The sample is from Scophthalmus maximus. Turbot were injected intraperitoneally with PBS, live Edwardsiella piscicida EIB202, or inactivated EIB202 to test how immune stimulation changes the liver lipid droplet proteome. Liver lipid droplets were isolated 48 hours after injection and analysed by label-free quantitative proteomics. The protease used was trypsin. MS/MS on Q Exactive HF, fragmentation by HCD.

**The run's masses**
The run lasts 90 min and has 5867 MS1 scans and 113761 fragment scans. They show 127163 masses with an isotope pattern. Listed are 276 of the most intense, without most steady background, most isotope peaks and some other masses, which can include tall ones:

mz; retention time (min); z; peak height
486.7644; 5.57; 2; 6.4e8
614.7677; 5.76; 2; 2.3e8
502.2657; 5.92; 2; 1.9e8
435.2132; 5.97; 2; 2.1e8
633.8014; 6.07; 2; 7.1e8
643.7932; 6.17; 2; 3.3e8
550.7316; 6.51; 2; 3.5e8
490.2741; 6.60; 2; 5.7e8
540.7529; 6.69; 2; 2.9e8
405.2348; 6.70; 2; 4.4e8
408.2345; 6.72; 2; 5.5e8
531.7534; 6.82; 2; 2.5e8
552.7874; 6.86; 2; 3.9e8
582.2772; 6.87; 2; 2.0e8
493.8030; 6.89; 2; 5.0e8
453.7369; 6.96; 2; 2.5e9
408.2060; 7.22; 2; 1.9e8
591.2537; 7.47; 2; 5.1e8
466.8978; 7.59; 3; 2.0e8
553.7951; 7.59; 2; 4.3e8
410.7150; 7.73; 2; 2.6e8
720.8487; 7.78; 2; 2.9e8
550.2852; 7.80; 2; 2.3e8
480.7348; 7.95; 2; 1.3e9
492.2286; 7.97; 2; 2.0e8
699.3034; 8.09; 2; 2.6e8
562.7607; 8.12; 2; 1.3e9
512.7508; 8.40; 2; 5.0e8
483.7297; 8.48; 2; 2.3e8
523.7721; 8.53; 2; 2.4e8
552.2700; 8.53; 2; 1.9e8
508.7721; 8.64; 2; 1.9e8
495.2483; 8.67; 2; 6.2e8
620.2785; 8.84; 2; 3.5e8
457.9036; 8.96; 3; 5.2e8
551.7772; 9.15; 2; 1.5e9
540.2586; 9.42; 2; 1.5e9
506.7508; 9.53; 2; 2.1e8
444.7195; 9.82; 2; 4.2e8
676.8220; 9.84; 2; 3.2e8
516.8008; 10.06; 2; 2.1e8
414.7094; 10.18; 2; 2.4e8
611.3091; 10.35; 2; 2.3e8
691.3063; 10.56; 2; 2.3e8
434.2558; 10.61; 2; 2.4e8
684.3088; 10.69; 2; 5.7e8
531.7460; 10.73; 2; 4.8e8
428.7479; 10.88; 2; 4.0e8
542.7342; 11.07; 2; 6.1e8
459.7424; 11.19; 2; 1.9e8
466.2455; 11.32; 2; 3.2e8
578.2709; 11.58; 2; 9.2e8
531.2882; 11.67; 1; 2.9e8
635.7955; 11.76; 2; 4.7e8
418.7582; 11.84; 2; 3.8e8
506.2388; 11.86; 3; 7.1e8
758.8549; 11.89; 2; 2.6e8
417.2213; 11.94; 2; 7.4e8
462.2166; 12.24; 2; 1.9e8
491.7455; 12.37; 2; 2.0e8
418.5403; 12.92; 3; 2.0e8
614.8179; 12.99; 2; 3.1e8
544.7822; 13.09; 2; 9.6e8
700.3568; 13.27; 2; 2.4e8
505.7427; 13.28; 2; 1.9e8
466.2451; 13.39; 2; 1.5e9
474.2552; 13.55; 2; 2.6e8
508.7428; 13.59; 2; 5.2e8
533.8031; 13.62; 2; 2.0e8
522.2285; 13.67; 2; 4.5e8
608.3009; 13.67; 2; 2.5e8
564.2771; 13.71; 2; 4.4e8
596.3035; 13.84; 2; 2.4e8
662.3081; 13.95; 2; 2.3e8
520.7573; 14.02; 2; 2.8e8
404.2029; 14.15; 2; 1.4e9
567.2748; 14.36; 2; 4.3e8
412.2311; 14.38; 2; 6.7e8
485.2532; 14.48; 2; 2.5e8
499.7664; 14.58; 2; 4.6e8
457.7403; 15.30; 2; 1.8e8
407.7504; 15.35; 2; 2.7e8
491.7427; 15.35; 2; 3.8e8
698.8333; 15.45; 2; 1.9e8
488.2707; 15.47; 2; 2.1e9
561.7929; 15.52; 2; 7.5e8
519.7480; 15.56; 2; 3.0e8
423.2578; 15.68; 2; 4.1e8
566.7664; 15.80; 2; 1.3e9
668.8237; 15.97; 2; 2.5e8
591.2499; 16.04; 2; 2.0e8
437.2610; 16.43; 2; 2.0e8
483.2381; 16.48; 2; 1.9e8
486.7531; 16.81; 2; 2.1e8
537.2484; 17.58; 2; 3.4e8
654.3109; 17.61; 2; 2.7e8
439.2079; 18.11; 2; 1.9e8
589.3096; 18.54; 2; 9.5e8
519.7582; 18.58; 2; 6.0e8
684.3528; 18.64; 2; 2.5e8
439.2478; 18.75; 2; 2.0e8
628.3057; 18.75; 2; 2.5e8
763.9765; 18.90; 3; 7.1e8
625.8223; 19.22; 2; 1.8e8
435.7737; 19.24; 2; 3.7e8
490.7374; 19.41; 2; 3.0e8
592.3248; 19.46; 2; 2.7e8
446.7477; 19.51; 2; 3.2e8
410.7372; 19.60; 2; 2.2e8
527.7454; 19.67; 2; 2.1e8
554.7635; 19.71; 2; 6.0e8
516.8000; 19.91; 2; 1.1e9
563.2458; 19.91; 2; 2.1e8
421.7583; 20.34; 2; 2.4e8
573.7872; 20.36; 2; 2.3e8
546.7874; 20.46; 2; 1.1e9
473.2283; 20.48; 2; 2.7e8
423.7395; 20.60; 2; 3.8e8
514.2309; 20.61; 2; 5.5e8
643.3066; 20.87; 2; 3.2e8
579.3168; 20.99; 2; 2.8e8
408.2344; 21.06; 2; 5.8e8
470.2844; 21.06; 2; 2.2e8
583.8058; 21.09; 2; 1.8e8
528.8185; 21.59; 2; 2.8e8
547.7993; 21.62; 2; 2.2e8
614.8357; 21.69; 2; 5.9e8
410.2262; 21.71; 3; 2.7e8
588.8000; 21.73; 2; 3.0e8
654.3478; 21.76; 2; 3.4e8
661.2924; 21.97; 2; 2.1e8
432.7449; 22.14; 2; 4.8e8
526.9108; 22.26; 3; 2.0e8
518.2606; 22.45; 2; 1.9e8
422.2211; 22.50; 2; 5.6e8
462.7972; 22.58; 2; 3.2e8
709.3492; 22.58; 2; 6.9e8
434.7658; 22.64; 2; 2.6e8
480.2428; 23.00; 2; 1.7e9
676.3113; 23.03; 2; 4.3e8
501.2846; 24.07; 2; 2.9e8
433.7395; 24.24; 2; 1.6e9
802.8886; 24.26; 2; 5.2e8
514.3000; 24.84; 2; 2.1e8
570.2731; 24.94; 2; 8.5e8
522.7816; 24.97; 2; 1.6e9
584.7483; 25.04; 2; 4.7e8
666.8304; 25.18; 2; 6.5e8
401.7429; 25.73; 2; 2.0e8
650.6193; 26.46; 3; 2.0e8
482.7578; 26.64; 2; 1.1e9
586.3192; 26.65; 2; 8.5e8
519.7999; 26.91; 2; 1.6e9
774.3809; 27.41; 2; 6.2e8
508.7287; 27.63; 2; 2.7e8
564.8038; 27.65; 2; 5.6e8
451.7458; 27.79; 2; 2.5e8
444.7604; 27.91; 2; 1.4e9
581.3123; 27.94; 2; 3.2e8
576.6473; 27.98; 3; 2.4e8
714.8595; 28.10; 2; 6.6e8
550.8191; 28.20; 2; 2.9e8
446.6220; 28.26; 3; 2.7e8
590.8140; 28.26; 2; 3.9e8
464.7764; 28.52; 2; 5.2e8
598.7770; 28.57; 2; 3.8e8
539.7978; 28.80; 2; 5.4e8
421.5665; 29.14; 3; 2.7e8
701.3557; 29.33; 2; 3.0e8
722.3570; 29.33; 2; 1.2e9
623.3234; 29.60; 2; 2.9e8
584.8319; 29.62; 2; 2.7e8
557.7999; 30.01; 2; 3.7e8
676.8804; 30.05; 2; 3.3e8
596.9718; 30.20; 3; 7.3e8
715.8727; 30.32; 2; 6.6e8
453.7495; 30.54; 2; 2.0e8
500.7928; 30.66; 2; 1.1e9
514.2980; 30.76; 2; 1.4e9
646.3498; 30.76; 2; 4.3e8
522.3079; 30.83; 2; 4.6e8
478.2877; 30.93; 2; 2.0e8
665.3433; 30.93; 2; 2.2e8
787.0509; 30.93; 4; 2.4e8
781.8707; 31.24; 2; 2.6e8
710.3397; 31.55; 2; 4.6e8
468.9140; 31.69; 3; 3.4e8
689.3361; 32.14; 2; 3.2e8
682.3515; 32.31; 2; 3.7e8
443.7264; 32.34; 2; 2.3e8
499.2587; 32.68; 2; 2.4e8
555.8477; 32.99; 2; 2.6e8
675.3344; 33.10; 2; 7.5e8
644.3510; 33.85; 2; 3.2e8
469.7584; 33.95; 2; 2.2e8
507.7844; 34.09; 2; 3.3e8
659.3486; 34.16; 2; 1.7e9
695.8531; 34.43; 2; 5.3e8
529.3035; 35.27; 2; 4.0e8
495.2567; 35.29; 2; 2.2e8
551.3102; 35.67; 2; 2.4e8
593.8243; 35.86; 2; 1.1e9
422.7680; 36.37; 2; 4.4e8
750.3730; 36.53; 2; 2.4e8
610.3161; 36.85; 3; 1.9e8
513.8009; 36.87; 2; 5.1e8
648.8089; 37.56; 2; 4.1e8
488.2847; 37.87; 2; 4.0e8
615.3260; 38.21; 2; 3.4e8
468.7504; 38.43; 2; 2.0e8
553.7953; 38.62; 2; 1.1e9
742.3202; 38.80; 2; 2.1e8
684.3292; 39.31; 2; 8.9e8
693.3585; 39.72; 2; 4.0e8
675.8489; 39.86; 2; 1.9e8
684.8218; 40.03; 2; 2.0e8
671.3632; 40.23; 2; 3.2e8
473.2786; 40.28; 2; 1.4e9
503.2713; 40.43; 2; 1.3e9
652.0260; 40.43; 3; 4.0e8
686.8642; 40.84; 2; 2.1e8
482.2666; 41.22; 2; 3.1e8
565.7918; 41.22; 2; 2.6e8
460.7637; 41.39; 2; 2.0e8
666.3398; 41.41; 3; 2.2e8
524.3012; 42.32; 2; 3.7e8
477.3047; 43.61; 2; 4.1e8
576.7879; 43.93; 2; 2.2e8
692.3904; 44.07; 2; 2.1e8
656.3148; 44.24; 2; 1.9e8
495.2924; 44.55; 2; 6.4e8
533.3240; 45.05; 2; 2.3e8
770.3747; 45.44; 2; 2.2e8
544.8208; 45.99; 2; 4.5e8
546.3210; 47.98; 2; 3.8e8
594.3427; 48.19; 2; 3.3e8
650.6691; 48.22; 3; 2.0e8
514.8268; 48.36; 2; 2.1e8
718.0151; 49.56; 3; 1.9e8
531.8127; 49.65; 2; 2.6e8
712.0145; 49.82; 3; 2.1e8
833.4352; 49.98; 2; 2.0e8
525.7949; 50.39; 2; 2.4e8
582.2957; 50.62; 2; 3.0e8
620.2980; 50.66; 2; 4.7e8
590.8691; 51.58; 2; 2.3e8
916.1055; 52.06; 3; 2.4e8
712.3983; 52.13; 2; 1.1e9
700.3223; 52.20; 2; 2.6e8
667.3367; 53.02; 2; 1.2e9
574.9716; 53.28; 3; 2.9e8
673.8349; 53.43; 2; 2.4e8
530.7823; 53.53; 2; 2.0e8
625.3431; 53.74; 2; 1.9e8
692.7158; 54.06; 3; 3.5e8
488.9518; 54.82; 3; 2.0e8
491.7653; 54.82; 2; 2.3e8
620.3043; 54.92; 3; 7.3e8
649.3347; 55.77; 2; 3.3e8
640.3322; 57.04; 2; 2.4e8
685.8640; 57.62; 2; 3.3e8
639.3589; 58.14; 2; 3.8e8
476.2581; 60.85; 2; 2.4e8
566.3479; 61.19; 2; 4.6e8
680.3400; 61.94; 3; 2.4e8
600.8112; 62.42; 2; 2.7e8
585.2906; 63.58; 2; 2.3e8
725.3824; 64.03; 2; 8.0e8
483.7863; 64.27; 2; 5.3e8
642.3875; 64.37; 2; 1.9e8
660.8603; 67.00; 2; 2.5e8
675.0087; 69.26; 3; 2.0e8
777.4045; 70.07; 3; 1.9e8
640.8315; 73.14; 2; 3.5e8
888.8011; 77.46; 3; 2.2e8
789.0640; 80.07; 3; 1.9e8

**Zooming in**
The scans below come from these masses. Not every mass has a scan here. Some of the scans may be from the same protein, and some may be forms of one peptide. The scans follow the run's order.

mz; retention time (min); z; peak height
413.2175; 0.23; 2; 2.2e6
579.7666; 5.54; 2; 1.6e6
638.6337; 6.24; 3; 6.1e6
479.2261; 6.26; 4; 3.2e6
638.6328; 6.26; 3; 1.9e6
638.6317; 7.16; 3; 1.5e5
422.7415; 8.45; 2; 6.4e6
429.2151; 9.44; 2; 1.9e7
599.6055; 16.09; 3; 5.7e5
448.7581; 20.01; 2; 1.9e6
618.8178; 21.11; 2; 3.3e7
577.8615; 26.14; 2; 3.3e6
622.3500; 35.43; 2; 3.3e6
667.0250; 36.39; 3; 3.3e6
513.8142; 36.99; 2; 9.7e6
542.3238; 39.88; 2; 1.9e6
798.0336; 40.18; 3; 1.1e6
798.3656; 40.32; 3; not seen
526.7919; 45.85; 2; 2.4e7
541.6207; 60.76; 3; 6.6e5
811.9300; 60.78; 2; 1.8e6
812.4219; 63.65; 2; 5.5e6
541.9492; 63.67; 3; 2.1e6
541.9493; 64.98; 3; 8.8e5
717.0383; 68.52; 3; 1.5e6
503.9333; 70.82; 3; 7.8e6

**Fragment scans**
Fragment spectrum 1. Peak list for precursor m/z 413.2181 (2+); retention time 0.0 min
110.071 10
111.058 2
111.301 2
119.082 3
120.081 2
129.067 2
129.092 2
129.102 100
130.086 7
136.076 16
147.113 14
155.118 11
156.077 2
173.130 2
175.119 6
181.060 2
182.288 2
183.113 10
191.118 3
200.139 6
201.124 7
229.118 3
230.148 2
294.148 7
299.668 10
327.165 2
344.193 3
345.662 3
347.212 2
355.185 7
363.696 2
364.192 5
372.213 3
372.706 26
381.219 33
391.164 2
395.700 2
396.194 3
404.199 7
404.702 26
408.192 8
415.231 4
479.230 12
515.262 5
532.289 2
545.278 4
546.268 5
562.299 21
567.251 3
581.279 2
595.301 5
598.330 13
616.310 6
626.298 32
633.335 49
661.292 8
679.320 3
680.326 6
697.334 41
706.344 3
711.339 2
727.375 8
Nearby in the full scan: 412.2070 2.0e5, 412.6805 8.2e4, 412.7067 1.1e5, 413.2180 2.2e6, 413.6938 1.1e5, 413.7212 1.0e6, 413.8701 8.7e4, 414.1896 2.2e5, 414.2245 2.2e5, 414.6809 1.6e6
Peak labels:
  147.113 y1 +K
  294.148 y2 +M(+15.99)
  408.192 y3 +N
  479.230 y4 +A
  626.298 y5 +F
  697.334 y6 +A
  200.139 b2 +KA
  347.212 b3 +F
  532.289 b5 +AN
  679.320 b6 +M(+15.99)
  129.102 y1-H2O
  130.086 y1-NH3
  230.148 y2-CH4SO
  344.193 y3-CH4SO
  391.164 y3-NH3
  415.231 y4-CH4SO
  562.299 y5-CH4SO
  633.335 y6-CH4SO
  183.113 b2-NH3
  515.262 b5-NH3
  381.219 precursor-CH4SO²⁺
  404.702 precursor-NH3²⁺
  120.081 immonium F
Call: KAFANM(+15.99)K
Reliability: firm, 99%

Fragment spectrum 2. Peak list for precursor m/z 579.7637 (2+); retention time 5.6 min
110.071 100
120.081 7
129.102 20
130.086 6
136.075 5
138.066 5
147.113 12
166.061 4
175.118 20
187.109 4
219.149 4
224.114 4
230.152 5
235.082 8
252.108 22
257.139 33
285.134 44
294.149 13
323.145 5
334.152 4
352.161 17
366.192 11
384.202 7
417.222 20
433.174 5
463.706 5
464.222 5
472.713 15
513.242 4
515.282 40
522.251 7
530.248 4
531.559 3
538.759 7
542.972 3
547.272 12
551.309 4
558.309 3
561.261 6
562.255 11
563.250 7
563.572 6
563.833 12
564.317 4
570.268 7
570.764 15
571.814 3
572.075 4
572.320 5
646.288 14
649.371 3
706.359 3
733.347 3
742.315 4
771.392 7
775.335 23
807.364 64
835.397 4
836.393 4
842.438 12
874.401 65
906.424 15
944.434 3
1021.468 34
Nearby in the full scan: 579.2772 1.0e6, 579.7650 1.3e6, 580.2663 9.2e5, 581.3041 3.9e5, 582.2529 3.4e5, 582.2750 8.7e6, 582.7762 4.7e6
Peak labels:
  175.118 y1 +R
  417.222 y4 +AGN
  646.288 y7 +GGD
  775.335 y8 +E
  874.401 y9 +V
  1021.468 y10 +F
  285.134 b2 +HF
  384.202 b3 +V
  513.242 b4 +E
  570.268 b5 +G
  742.315 b7 +GD
  366.192 b3-H2O
  257.139 a2
  570.764 precursor-H2O²⁺
  110.071 immonium H
  120.081 immonium F
Call: HFVEGGDAGNR
Reliability: good, 90%
Likely also present: NHAEELAAM(+15.99)R, charge 2, m/z 579.27; its peaks: b2 252.108, b3 323.145, y6 706.359, y7 835.397, b8 836.393

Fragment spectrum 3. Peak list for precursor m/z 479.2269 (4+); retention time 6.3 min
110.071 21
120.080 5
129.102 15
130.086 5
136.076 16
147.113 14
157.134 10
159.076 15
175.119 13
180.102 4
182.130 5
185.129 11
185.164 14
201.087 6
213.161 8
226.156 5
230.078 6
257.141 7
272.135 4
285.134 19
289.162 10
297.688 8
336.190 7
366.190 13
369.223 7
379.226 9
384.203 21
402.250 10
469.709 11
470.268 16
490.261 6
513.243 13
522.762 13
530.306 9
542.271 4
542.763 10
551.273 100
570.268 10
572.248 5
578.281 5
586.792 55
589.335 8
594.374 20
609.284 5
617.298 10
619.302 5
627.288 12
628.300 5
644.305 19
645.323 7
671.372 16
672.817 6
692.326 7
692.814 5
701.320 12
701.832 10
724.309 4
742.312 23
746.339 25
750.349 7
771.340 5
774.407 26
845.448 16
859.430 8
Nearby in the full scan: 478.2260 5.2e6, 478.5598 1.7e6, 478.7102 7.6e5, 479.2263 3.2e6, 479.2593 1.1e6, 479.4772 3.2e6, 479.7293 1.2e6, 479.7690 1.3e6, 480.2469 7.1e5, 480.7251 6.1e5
Relative to scan 2, this peptide measures about 755.37 Da heavier. The peaks in common include that scan's b2, b3, b4, b5, b7 and y1.
Peak labels:
  175.119 y1 +R
  289.162 y2 +N
  402.250 y3 +I
  530.306 y4 +Q
  522.762 y8²⁺
  551.273 y9²⁺ +G
  586.792 y10²⁺ +A
  644.305 y11²⁺ +D
  672.817 y12²⁺ +G
  701.320 y13²⁺ +G
  285.134 b2 +HF
  384.203 b3 +V
  513.243 b4 +E
  570.268 b5 +G
  627.288 b6 +G
  742.312 b7 +D
  272.135 y2-NH3
  628.300 y5-NH3
  542.271 y9-H2O²⁺
  542.763 y9-NH3²⁺
  578.281 y10-NH3²⁺
  692.326 y13-H2O²⁺
  692.814 y13-NH3²⁺
  366.190 b3-H2O
  724.309 b7-H2O
  257.141 a2
  230.078 GGD internal
  110.071 immonium H
  120.080 immonium F
Call: HFVEGGDAGNREDQINR
Reliability: firm, 99%

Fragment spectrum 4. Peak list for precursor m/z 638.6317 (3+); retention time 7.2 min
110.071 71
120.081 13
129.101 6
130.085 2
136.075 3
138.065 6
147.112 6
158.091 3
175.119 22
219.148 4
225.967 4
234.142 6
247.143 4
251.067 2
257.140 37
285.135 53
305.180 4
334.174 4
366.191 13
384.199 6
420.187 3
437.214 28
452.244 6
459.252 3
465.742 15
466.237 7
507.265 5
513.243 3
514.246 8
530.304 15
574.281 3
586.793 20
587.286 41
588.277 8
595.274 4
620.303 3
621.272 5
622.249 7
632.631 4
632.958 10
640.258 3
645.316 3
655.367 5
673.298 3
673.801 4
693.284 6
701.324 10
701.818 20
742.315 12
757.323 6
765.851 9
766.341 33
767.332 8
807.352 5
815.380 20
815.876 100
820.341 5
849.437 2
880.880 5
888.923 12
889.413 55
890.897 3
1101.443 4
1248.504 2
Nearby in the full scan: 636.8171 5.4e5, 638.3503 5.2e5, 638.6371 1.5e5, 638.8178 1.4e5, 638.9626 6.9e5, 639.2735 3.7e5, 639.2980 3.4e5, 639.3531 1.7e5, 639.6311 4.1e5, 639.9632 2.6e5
The same neutral mass as scan 3, at another charge. Recurring here: scan 3's b2, b3, b4, b7, y1, y4, y10²⁺ and y13²⁺.
Peak labels:
  175.119 y1 +R
  530.304 y4 +QIN
  465.742 y7²⁺ +RED
  586.793 y10²⁺ +AGN
  701.324 y13²⁺ +GGD
  765.851 y14²⁺ +E
  815.380 y15²⁺ +V
  888.923 y16²⁺ +F
  285.135 b2 +HF
  384.199 b3 +V
  513.243 b4 +E
  742.315 b7 +GGD
  158.091 y1-NH3
  514.246 y8-NH3²⁺
  757.323 y14-NH3²⁺
  366.191 b3-H2O
  257.140 a2
  632.631 precursor-H2O³⁺
  632.958 precursor-NH3³⁺
  219.148 FV-CO internal
  247.143 FV internal
  110.071 immonium H
  120.081 immonium F
Call: HFVEGGDAGNREDQINR
Reliability: firm, 99%

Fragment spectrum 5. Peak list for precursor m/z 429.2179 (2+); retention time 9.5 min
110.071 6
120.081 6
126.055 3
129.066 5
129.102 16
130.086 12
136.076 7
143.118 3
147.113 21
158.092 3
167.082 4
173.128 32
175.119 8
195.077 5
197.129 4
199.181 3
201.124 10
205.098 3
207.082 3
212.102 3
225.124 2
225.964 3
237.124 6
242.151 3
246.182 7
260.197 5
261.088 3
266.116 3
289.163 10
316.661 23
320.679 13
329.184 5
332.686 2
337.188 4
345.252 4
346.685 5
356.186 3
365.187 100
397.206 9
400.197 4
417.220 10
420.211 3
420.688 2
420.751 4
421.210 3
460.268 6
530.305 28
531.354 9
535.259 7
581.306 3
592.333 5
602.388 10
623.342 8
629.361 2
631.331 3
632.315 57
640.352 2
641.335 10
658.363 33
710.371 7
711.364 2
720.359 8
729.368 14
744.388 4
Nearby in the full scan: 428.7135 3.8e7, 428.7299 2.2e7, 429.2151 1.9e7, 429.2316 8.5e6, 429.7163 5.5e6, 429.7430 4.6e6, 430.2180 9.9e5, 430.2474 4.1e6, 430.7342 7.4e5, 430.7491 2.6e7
Peak labels:
  175.119 y1 +R
  535.259 y4 +SWS
  632.315 y5 +P
  316.661 y5²⁺
  729.368 y6 +P
  365.187 y6²⁺
  129.066 b2 +GA
  158.092 y1-NH3
  356.186 y6-H2O²⁺
  420.211 precursor-H2O²⁺
Call: GAPPSWSR
Reliability: fair, 65%

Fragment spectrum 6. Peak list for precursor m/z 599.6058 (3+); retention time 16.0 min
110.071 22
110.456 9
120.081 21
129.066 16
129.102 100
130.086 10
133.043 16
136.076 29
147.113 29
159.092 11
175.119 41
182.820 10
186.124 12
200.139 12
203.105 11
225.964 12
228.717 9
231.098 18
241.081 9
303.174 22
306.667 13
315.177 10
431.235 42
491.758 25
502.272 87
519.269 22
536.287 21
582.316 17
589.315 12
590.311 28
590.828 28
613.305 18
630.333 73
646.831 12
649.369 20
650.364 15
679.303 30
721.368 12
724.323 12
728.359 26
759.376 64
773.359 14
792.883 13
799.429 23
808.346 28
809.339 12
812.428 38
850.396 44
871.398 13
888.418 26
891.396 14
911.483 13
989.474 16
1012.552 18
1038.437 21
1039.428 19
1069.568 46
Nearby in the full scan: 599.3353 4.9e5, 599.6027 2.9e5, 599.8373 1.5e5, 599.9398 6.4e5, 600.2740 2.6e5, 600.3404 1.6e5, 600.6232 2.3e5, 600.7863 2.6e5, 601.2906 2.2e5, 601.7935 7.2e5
Peak labels:
  175.119 y1 +R
  303.174 y2 +Q
  431.235 y3 +Q
  502.272 y4 +A
  630.333 y5 +Q
  759.376 y6 +E
  888.418 y7 +E
  989.474 y8 +T
  315.177 b2 +KW
  519.269 b4 +GF
  679.303 b5 +C(+57.02)
  808.346 b6 +E
  1038.437 b8 +TE
  613.305 y5-NH3
  871.398 y7-NH3
  231.098 ET internal
  120.081 immonium F
  133.043 immonium C(cam)
  159.092 immonium W
Call: KWGFC(+57.02)ETEEQAQQR
Reliability: firm, 99%

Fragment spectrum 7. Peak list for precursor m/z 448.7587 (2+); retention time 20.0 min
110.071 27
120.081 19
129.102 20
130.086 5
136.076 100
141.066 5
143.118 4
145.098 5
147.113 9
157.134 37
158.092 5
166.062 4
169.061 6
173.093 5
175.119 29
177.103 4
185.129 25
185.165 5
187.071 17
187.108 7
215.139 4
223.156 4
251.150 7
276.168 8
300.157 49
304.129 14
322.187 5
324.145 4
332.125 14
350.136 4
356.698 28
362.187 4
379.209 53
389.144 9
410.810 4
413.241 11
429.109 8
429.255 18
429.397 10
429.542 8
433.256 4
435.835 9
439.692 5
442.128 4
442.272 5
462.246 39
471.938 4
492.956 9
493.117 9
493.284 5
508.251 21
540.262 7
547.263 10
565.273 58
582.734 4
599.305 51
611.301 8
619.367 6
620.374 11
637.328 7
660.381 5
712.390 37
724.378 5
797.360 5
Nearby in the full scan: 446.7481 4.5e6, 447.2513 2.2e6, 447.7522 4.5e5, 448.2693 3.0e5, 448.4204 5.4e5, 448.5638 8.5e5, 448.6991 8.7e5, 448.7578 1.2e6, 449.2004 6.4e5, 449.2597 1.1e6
Peak labels:
  175.119 y1 +R
  276.168 y2 +T
  462.246 y3 +W
  599.305 y4 +H
  300.157 y4²⁺
  712.390 y5 +L
  356.698 y5²⁺
  413.241 y6²⁺ +L
  185.129 b2 +AL
  158.092 y1-NH3
  157.134 a2
  110.071 immonium H
Call: ALLHWTR
Reliability: firm, 99%

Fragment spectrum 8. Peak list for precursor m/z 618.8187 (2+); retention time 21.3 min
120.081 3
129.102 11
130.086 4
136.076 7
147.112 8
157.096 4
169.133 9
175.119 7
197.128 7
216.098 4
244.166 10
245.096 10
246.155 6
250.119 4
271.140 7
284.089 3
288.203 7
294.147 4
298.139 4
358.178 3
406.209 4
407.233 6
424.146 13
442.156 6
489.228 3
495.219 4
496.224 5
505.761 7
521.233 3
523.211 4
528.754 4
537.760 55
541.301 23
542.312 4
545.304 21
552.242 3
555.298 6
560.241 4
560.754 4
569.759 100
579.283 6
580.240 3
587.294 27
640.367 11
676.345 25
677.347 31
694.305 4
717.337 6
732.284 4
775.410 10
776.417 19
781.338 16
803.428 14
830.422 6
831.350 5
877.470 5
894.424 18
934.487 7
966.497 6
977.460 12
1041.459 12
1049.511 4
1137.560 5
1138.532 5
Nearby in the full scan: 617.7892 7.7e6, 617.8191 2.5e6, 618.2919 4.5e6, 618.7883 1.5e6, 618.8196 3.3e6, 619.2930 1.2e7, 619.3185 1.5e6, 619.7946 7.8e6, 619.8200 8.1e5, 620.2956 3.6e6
Peak labels:
  147.112 y1 +K
  244.166 y2 +P
  541.301 y5 +PAE
  640.367 y6 +V
  803.428 y7 +Y
  966.497 y8 +Y
  1137.560 y10 +GN
  157.096 b2 +VG
  271.140 b3 +N
  130.086 y1-NH3
  580.240 b5-NH3
  129.102 a2
  136.076 immonium Y
Call: VGNYYVPAEPK
Reliability: firm, 99%
Likely also present: VPM(+15.99)LSDGDLM(+15.99)K, charge 2, m/z 619.29; its peaks: b2 197.128, y2 294.147, y3 407.233, y5 579.283, y6 694.305, y7 781.338, y8 894.424, y9 1041.459

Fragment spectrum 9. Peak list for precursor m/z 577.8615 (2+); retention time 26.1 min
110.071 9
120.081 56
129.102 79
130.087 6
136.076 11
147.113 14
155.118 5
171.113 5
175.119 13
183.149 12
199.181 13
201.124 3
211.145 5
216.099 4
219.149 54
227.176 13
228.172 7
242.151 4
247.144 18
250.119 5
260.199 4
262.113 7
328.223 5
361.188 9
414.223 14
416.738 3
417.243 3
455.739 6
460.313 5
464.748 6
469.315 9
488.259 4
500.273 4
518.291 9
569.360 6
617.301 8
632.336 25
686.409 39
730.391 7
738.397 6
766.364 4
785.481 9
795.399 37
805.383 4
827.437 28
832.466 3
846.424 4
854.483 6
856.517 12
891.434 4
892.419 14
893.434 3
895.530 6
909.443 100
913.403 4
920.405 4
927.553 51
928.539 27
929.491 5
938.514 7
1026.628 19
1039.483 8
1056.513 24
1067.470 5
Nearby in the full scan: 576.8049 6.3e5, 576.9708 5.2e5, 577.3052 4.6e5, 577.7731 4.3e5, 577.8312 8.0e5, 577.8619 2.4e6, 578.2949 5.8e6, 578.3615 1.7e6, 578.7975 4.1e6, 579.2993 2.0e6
Peak labels:
  147.113 y1 +K
  260.199 y2 +L
  460.313 y4 +SL
  686.409 y6 +PE
  785.481 y7 +V
  856.517 y8 +A
  927.553 y9 +A
  1026.628 y10 +V
  228.172 b2 +KV
  469.315 b5 +AAV
  895.530 b9
  129.102 y1-H2O
  130.087 y1-NH3
  211.145 b2-NH3
  242.151 VAA internal
Call: KVAAVPESLLK
Reliability: firm, 99%
Likely also present: VFNYNTLER, charge 2, m/z 578.29; its peaks: y1 175.119, b2 247.144, b3 361.188, y5 632.336, y6 795.399, y7 909.443, y8 1056.513

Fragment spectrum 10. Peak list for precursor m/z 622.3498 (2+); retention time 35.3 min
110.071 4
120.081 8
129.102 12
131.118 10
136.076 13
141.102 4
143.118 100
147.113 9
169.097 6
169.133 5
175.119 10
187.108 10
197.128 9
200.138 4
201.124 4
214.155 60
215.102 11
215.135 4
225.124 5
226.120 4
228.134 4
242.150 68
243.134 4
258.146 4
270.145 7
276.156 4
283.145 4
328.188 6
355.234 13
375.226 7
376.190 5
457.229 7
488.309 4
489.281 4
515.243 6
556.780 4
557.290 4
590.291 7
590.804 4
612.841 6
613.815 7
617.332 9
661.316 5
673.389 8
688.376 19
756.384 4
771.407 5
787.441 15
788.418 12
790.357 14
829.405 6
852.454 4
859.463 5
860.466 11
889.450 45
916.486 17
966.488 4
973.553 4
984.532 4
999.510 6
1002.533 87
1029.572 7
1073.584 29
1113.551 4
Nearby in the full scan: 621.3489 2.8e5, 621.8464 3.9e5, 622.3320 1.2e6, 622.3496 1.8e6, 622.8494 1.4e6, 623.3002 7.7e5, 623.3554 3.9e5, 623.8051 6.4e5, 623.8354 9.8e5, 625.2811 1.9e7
Peak labels:
  147.113 y1 +K
  276.156 y2 +E
  375.226 y3 +V
  488.309 y4 +L
  673.389 y6 +NA
  788.418 y7 +D
  889.450 y8 +T
  1002.533 y9 +L
  1073.584 y10 +A
  242.150 b2 +(+57.02)-IA
  355.234 b3 +L
  756.384 b7
  129.102 y1-H2O
  258.146 y2-H2O
  328.188 y6-H2O²⁺
  984.532 y9-H2O
  852.454 b8-NH3
  143.118 a1
  214.155 a2
Call: (+57.02)-IALTDNALVEK
Reliability: fair, 75%

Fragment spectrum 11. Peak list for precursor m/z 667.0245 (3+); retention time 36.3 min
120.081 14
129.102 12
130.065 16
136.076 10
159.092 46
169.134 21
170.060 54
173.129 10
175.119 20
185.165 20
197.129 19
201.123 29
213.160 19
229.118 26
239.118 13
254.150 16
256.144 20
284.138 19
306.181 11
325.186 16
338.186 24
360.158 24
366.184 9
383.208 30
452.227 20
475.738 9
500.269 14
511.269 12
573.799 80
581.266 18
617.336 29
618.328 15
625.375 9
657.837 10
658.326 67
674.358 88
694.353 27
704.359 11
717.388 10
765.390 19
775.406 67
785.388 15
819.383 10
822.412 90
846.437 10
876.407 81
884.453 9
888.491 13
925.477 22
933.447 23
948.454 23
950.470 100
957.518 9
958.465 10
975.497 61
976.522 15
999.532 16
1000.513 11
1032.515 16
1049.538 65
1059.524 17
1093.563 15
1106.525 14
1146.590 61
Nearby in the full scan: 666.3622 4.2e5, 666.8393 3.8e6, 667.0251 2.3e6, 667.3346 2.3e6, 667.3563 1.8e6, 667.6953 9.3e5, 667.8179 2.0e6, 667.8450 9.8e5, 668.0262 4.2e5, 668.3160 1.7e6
Peak labels:
  175.119 y1 +R
  617.336 y6
  674.358 y7 +G
  775.406 y8 +T
  888.491 y9 +L
  213.160 b2 +LV
  925.477 b9
  957.518 y10-H2O
  1093.563 b11-H2O
  185.165 a2
Call: LVANQVANDVSLTGGSAVQR
Reliability: good, 90%
Likely also present: WPVQGALEYNR, charge 2, m/z 666.83; its peaks: b2 284.138, b3 383.208, y3 452.227, b4 511.269, y4 581.266, y5 694.353, y6 765.390, y7 822.412, y8 950.470, y9 1049.538, y10 1146.590

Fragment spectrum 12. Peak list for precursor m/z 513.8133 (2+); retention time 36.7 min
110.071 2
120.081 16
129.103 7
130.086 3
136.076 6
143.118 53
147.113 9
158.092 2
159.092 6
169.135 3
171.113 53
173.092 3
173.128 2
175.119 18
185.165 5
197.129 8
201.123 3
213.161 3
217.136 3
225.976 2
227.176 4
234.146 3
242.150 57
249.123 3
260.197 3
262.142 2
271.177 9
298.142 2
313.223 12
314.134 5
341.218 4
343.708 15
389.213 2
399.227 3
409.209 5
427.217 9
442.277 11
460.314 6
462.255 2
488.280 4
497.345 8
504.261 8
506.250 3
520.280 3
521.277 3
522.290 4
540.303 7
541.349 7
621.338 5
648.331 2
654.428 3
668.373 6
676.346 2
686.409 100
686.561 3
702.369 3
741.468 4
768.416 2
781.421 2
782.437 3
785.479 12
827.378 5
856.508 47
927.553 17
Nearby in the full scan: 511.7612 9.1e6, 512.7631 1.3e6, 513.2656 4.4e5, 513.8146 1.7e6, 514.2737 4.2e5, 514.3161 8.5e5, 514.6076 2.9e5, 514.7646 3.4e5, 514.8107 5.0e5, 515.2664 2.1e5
Relative to scan 9, this peptide measures about 128.10 Da lighter. Recurring here: that scan's y1, y2, y4, y6, y7, y8 and y9. Shifted by that mass: that scan's b5 to 341.218 (b4 here).
Peak labels:
  147.113 y1 +K
  260.197 y2 +L
  460.314 y4 +SL
  686.409 y6 +PE
  343.708 y6²⁺
  785.479 y7 +V
  856.508 y8 +A
  927.553 y9 +A
  171.113 b2 +VA
  242.150 b3 +A
  341.218 b4 +V
  129.103 y1-H2O
  130.086 y1-NH3
  143.118 a2
  313.223 a4
  169.135 VP-CO internal
  173.128 SL-CO internal
  197.129 VP internal
  201.123 SL internal
  227.176 LL internal
  314.134 PES internal
  427.217 PESL internal
  540.303 PESLL internal
Call: VAAVPESLLK
Reliability: firm, 99%
Likely also present: AVDSLVPIGR, charge 2, m/z 513.80; its peaks: y1 175.119, y4 442.277, y5 541.349, y6 654.428, y7 741.468

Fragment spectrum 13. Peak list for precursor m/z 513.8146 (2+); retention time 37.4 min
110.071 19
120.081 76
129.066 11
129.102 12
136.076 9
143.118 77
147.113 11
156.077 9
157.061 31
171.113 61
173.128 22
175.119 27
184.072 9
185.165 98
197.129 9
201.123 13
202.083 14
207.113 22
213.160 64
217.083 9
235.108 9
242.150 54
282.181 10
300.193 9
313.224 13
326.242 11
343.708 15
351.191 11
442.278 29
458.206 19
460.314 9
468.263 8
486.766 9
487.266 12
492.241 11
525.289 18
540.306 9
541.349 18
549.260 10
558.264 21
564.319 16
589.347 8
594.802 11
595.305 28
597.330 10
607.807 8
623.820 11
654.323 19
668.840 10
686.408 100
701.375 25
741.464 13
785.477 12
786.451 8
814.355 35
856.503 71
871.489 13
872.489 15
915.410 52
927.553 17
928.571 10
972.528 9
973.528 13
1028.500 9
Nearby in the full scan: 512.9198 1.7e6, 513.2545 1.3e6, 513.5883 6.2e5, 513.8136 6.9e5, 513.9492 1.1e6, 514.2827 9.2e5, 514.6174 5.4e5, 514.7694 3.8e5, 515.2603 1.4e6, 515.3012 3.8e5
Same precursor as scan 12. Shared peaks include scan 12's b2, b3, y1, y4, y6, y6²⁺, y7 and y9.
Peak labels:
  147.113 y1 +K
  460.314 y4 +SLL
  686.408 y6 +PE
  343.708 y6²⁺
  785.477 y7 +V
  927.553 y9 +AA
  171.113 b2 +VA
  242.150 b3 +A
  129.102 y1-H2O
  143.118 a2
  540.306 PESLL internal
Call: VAAVPESLLK
Reliability: firm, 99%
Likely also present: LVLVSLTC(+57.02)EGGHVR, charge 3, m/z 513.95; its peaks: y1 175.119, b2 213.160, b3 326.242, y5 525.289, y8 915.410, y9 1028.500

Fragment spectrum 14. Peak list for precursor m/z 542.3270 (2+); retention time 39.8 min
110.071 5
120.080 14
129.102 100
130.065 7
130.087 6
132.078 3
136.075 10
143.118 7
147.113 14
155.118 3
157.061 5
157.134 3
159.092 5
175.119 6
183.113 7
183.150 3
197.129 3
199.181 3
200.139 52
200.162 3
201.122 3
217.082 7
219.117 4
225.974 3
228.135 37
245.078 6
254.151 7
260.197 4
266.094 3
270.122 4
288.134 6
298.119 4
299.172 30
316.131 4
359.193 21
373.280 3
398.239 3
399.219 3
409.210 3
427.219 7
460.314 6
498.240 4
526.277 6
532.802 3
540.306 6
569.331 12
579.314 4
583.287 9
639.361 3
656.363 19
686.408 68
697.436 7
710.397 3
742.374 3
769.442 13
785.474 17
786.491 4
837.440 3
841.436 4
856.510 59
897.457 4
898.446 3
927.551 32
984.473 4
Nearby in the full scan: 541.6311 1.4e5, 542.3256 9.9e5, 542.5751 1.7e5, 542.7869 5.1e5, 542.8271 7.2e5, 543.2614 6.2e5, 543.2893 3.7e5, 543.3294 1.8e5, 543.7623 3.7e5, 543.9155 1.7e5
Against scan 13, the neutral mass is about 57.02 Da heavier. Recurring here: scan 13's y1, y4, y6, y7 and y9. Shifted by that mass: scan 13's b2 to 228.135, b3 to 299.172.
Peak labels:
  147.113 y1 +K
  260.197 y2 +L
  373.280 y3 +L
  460.314 y4 +S
  686.408 y6 +PE
  785.474 y7 +V
  856.510 y8 +A
  927.551 y9 +A
  228.135 b2 +(+57.02)-VA
  299.172 b3 +A
  398.239 b4 +V
  130.087 y1-NH3
  129.102 a1
  200.139 a2
  183.113 SL-H2O internal
  197.129 VP internal
  201.122 SL internal
  217.082 ES internal
  427.219 PESL internal
  540.306 PESLL internal
Call: (+57.02)-VAAVPESLLK
Reliability: fair, 80%

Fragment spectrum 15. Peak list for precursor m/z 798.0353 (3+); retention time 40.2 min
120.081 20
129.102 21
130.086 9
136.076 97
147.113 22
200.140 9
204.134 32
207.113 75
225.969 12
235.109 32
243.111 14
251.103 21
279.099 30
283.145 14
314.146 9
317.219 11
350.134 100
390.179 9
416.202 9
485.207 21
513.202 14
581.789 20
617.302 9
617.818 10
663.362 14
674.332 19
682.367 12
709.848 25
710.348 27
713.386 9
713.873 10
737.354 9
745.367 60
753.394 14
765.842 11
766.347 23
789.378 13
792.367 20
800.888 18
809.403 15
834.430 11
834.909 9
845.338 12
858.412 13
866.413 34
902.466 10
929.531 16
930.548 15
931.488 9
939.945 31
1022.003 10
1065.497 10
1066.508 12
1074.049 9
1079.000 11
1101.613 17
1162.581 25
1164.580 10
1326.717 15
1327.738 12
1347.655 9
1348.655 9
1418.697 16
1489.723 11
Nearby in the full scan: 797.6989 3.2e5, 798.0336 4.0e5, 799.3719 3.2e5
Peak labels:
  147.113 y1 +K
  204.134 y2 +G
  317.219 y3 +L
  682.367 y6 +M(+15.99)AF
  753.394 y7 +A
  1162.581 y11
  581.789 y11²⁺
  617.302 y12²⁺ +A
  1347.655 y13 +N
  674.332 y13²⁺
  1418.697 y14 +A
  709.848 y14²⁺
  1489.723 y15 +A
  745.367 y15²⁺
  809.403 y16²⁺ +Q
  866.413 y17²⁺ +N
  939.945 y18²⁺ +F
  1079.000 y20²⁺ +DY
  235.109 b2 +AY
  350.134 b3 +D
  513.202 b4 +Y
  129.102 y1-H2O
  130.086 y1-NH3
  800.888 y16-NH3²⁺
  207.113 a2
  485.207 a4
  243.111 NQ internal
  251.103 YD-CO internal
  279.099 YD internal
  314.146 NQA internal
  390.179 FNQ internal
  120.081 immonium F
  136.076 immonium Y
  710.348 y14²⁺ iso1
  1348.655 y13 iso1
Call: AYDYFNQAANAGNTHAM(+15.99)AFLGK at M+1
Reliability: firm, 99%

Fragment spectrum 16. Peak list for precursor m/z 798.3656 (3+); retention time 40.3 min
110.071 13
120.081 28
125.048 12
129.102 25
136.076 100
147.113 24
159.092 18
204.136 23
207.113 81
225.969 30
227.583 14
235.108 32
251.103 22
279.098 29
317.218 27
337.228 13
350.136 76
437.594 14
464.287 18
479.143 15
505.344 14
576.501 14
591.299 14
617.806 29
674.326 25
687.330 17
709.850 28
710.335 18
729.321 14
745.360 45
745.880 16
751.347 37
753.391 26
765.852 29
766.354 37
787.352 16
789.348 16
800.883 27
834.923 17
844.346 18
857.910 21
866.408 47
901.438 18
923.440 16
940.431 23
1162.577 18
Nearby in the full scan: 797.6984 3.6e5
Peak labels:
  147.113 y1 +K
  204.136 y2 +G
  317.218 y3 +L
  464.287 y4 +F
  753.391 y7 +AM(+15.99)A
  1162.577 y11
  674.326 y13²⁺ +NA
  709.850 y14²⁺ +A
  745.360 y15²⁺ +A
  866.408 y17²⁺ +NQ
  235.108 b2 +AY
  350.136 b3 +D
  129.102 y1-H2O
  800.883 y16-NH3²⁺
  857.910 y17-NH3²⁺
  207.113 a2
  251.103 YD-CO internal
  279.098 YD internal
  110.071 immonium H
  120.081 immonium F
  136.076 immonium Y
Call: AYDYFNQAANAGNTHAM(+15.99)AFLGK at M+2
Reliability: good, 90%
Runners-up: AYDYFN(+0.98)QAANAGNTHAM(+15.99)AFLGK at M+1 [speculative, 5%]
A deamidated peptide is hard to tell from a heavier isotope of the unmodified one.

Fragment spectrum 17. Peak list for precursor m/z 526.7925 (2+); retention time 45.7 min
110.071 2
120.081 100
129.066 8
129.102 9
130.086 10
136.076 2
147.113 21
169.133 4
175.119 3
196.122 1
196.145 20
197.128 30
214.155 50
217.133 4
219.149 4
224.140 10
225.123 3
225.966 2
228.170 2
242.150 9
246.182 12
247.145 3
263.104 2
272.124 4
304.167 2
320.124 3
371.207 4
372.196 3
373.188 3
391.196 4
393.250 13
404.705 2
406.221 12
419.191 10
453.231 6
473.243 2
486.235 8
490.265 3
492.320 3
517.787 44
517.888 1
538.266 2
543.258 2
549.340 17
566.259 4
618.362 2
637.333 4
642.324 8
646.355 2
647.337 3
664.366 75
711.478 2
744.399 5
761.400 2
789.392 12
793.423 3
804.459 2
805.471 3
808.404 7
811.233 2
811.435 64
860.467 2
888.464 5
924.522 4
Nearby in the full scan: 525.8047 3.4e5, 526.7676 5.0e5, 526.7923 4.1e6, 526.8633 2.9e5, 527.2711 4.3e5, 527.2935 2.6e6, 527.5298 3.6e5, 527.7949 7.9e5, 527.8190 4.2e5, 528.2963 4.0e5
Peak labels:
  147.113 y1 +K
  246.182 y2 +V
  393.250 y3 +F
  492.320 y4 +V
  549.340 y5 +G
  664.366 y6 +N(+0.98)
  811.435 y7 +F
  406.221 y7²⁺
  924.522 y8 +I
  242.150 b2 +QI
  129.102 y1-H2O
  130.086 y1-NH3
  228.170 y2-H2O
  647.337 y6-NH3
  224.140 b2-H2O
  225.123 b2-NH3
  371.207 b3-H2O
  372.196 b3-NH3
  486.235 b4-H2O
  543.258 b5-H2O
  642.324 b6-H2O
  789.392 b7-H2O
  888.464 b8-H2O
  214.155 a2
  517.787 precursor-H2O²⁺
  219.149 VF-CO internal
  247.145 VF internal
  263.104 FN(+0.98) internal
  272.124 N(+0.98)GV internal
  304.167 GVF internal
  320.124 FN(+0.98)G internal
  419.191 FN(+0.98)GV internal
  120.081 immonium F
Call: QIFN(+0.98)GVFVK
Reliability: firm, 99%

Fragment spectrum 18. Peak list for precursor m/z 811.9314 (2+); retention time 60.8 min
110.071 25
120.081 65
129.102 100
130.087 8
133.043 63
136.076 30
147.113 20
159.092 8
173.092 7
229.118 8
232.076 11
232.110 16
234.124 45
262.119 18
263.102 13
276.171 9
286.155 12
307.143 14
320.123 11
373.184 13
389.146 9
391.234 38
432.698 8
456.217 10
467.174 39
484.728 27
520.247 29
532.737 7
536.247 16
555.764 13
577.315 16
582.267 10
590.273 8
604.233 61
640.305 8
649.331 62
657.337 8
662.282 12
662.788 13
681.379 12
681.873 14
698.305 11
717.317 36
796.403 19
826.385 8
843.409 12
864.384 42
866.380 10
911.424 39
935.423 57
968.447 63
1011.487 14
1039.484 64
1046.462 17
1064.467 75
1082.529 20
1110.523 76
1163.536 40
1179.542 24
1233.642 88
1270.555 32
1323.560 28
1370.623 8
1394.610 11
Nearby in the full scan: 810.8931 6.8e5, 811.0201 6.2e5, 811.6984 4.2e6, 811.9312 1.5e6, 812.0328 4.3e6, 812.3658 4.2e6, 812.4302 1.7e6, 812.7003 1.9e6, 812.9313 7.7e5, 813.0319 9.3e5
Peak labels:
  147.113 y1 +K
  391.234 y3 +PF
  577.315 y4 +W
  1233.642 y10
  681.379 y11²⁺ +K
  262.119 b2 +NF
  129.102 y1-H2O
  130.087 y1-NH3
  276.171 y2-H2O
  373.184 b3-NH3
  234.124 a2
  120.081 immonium F
  159.092 immonium W
Call: NFKPANNFLWPFK
Reliability: good, 90%
Likely also present: RSEYIFDGAAC(+57.02)VEAFLHC(+57.02)C(+57.02)K, charge 3, m/z 811.70; its peaks: y2 307.143, y3 467.174, b4 536.247, y4 604.233, b5 649.331, y5 717.317, b6 796.403, y6 864.384, b7 911.424, y7 935.423, b8 968.447, b9 1039.484, y8 1064.467, b10 1110.523, y9 1163.536, b11 1270.555, y10 1323.560, y11 1394.610

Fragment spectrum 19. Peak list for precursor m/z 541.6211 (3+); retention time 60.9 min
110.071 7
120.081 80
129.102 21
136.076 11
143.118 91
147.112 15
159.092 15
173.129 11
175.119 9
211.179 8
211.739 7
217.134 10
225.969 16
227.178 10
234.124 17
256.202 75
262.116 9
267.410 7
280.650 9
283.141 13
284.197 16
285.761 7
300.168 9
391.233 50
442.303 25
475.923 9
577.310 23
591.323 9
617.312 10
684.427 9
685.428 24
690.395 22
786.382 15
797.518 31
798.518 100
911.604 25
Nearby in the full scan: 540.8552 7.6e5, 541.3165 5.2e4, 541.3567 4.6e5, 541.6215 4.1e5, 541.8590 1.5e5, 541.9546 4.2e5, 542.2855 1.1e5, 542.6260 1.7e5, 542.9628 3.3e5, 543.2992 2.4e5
Same neutral mass as scan 18, at another charge and at about the same time. Shared peaks include scan 18's b2, y1, y3 and y4.
Peak labels:
  147.112 y1 +K
  391.233 y3 +PF
  577.310 y4 +W
  690.395 y5 +L
  617.312 y10²⁺
  262.116 b2 +NF
  786.382 b7
  129.102 y1-H2O
  280.650 y4-NH3²⁺
  234.124 a2
  120.081 immonium F
  159.092 immonium W
Call: NFKPANNFLWPFK
Reliability: firm, 99%

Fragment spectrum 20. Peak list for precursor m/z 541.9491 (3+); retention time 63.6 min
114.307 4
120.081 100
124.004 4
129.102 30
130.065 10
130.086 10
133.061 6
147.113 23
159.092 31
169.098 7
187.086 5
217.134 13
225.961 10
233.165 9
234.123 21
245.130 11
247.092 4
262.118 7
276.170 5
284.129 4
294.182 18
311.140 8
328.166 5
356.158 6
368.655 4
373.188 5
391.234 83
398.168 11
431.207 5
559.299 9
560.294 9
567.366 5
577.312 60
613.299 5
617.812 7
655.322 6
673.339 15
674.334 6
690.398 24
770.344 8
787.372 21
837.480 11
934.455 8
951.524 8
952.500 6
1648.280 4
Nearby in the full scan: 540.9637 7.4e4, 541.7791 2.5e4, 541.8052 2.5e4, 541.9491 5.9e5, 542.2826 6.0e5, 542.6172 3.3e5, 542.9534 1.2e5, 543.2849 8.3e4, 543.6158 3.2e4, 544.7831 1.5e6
Against scan 18, this peptide measures about 0.98 Da heavier. The peaks in common include scan 18's b2, y1, y3 and y4.
Peak labels:
  147.113 y1 +K
  294.182 y2 +F
  391.234 y3 +P
  577.312 y4 +W
  690.398 y5 +L
  617.812 y10²⁺
  262.118 b2 +NF
  673.339 b6
  787.372 b7 +N
  934.455 b8 +F
  129.102 y1-H2O
  130.086 y1-NH3
  276.170 y2-H2O
  559.299 y4-H2O
  560.294 y4-NH3
  373.188 b3-NH3
  655.322 b6-H2O
  328.166 b6-H2O²⁺
  770.344 b7-NH3
  234.123 a2
  169.098 PA internal
  217.134 PF-CO internal
  245.130 PF internal
  398.168 PAN(+0.98)N internal
  431.207 WPF internal
  120.081 immonium F
  159.092 immonium W
Call: NFKPAN(+0.98)NFLWPFK
Reliability: tentative, 60%
Runners-up: NFKPANN(+0.98)FLWPFK [tentative, 40%]
Positional isomers that this scan does not fully resolve.

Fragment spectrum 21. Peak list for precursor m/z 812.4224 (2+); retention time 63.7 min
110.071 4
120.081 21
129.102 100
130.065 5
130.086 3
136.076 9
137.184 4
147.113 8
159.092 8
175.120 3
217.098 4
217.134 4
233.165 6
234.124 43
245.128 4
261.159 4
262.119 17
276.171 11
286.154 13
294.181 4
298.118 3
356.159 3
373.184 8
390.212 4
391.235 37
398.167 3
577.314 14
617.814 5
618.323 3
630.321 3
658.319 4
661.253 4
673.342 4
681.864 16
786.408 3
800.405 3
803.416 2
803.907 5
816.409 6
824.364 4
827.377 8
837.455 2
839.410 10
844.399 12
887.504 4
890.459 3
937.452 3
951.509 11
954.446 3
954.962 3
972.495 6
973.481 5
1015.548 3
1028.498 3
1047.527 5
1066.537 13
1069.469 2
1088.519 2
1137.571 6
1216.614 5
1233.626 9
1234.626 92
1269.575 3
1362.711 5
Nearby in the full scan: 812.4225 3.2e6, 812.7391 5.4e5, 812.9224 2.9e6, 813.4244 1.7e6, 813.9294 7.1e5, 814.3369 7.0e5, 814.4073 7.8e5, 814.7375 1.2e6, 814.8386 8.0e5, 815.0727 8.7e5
Relative to scan 18, this peptide measures about 0.98 Da heavier. Recurring here: that scan's b2, y1, y3 and y4. Moved by the same mass, divided by the ion's charge: scan 18's y10 to 1234.626, y11²⁺ to 681.864.
Peak labels:
  147.113 y1 +K
  294.181 y2 +F
  391.235 y3 +P
  577.314 y4 +W
  951.509 y7 +NFL
  1066.537 y8 +N(+0.98)
  1137.571 y9 +A
  1234.626 y10 +P
  617.814 y10²⁺
  1362.711 y11 +K
  681.864 y11²⁺
  262.119 b2 +NF
  390.212 b3 +K
  1047.527 b9
  129.102 y1-H2O
  130.086 y1-NH3
  276.171 y2-H2O
  373.184 b3-NH3
  234.124 a2
  803.416 precursor-H2O²⁺
  803.907 precursor-NH3²⁺
  217.134 PF-CO internal
  233.165 FL-CO internal
  245.128 PF internal
  261.159 FL internal
  398.167 PAN(+0.98)N internal
  658.319 PAN(+0.98)NFL internal
  120.081 immonium F
  159.092 immonium W
Call: NFKPAN(+0.98)NFLWPFK
Reliability: firm, 98%

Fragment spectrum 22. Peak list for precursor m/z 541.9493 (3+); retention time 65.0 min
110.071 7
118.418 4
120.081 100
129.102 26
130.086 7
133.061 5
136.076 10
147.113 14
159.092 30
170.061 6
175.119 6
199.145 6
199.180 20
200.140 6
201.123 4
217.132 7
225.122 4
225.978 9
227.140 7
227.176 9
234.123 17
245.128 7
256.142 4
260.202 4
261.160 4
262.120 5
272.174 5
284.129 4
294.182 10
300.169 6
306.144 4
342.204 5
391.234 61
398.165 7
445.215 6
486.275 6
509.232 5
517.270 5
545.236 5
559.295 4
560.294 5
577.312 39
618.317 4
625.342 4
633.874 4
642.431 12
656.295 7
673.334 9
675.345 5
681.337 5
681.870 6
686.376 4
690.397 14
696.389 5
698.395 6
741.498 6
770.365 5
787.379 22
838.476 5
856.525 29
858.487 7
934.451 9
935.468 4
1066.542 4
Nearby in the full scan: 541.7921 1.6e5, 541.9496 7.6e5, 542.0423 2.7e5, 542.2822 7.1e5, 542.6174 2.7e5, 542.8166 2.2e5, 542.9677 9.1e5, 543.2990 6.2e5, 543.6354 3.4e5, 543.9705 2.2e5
Same neutral mass as scan 21, in a different charge state. Recurring here: scan 21's b2, y1, y2, y3, y4, y8 and y11²⁺.
Peak labels:
  147.113 y1 +K
  294.182 y2 +F
  391.234 y3 +P
  577.312 y4 +W
  690.397 y5 +L
  1066.542 y8 +N(+0.98)NF
  681.870 y11²⁺ +KPA
  262.120 b2 +NF
  673.334 b6
  787.379 b7 +N
  934.451 b8 +F
  129.102 y1-H2O
  130.086 y1-NH3
  560.294 y4-NH3
  656.295 b6-NH3
  770.365 b7-NH3
  234.123 a2
  245.128 PF internal
  261.160 FL internal
  545.236 PAN(+0.98)NF internal
  120.081 immonium F
  159.092 immonium W
Call: NFKPAN(+0.98)NFLWPFK
Reliability: good, 90%
Runners-up: NFKPANN(+0.98)FLWPFK [speculative, 10%]
Positional isomers that this scan does not fully resolve.

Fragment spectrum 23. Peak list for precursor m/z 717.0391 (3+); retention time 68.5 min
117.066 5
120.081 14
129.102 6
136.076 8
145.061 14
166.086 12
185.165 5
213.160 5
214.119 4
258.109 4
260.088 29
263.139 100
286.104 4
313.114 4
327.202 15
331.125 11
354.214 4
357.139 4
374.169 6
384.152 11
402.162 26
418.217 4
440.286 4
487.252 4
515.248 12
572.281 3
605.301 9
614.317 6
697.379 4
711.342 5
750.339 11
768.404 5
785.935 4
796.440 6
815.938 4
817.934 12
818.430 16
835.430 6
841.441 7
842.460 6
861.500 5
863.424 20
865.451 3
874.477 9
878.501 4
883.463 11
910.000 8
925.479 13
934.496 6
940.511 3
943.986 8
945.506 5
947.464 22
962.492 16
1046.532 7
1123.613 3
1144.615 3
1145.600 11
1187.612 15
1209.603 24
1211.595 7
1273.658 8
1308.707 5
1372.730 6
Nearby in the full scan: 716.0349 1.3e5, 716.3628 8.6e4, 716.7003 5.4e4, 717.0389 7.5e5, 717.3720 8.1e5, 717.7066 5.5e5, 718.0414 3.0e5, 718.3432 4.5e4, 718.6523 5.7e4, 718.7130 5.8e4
Peak labels:
  374.169 y6²⁺
  487.252 y8²⁺ +LI
  945.506 y16²⁺
  145.061 b2 +SG
  260.088 b3 +N(+0.98)
  117.066 a2
  120.081 immonium F
Call: SGN(+0.98)GFISSIRRLIDAEEQR
Reliability: speculative, 25%

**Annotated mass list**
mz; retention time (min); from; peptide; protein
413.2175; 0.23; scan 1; KAFANM(+15.99)K; RPL7
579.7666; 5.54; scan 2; HFVEGGDAGNR; RPL7
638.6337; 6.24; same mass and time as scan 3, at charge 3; HFVEGGDAGNREDQINR; RPL7
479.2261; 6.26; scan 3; HFVEGGDAGNREDQINR; RPL7
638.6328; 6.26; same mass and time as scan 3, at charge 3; HFVEGGDAGNREDQINR; RPL7
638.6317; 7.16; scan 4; HFVEGGDAGNREDQINR; RPL7
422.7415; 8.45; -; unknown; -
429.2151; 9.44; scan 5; GAPPSWSR (uncertain); srsf3b, if the peptide is right
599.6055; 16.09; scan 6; KWGFC(+57.02)ETEEQAQQR; peptidylprolyl isomerase (A0A6A4RVZ4)
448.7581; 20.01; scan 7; ALLHWTR; peptidylprolyl isomerase (A0A6A4RVZ4)
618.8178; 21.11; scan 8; VGNYYVPAEPK; RPL7
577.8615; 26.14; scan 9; KVAAVPESLLK; RPL7
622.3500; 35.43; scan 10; (+57.02)-IALTDNALVEK (uncertain); RPL7, if the peptide is right
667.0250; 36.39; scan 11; LVANQVANDVSLTGGSAVQR; peptidylprolyl isomerase (A0A6A4RVZ4)
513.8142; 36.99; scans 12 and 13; VAAVPESLLK; RPL7
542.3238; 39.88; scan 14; (+57.02)-VAAVPESLLK (uncertain); RPL7, if the peptide is right
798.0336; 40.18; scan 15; AYDYFNQAANAGNTHAM(+15.99)AFLGK at M+1; peptidylprolyl isomerase (A0A6A4RVZ4)
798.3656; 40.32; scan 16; AYDYFNQAANAGNTHAM(+15.99)AFLGK at M+2; peptidylprolyl isomerase (A0A6A4RVZ4)
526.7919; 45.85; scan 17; QIFN(+0.98)GVFVK; RPL7
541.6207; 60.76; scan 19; NFKPANNFLWPFK; RPL7
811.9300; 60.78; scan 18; NFKPANNFLWPFK; RPL7
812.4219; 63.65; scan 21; NFKPAN(+0.98)NFLWPFK; RPL7
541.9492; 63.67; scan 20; NFKPAN(+0.98)NFLWPFK (site uncertain); RPL7
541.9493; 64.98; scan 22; NFKPAN(+0.98)NFLWPFK (site uncertain); RPL7
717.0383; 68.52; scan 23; SGN(+0.98)GFISSIRRLIDAEEQR (only a guess); peptidylprolyl isomerase (A0A6A4RVZ4), if the peptide is right
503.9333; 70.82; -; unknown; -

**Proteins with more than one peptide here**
- Scans 1, 2, 3, 4, 8, 9, 12, 13, 17, 18, 19, 20, 21 and 22: 8 peptides of Large ribosomal subunit protein uL30 (RPL7, A0A8D3DFV4). These scans cover residues 8-18, 21-27, 76-86, 114-122, 198-210 and 224-240 of its 246 residues. Scans 10 and 14 may belong here too.
- Scans 6, 7, 11, 15 and 16: 4 peptides of peptidylprolyl isomerase (F2P81_023921, A0A6A4RVZ4). These scans cover residues 1088-1101, 1244-1263, 1321-1342 and 1538-1544 of its 1738 residues. Scan 23 may belong here too.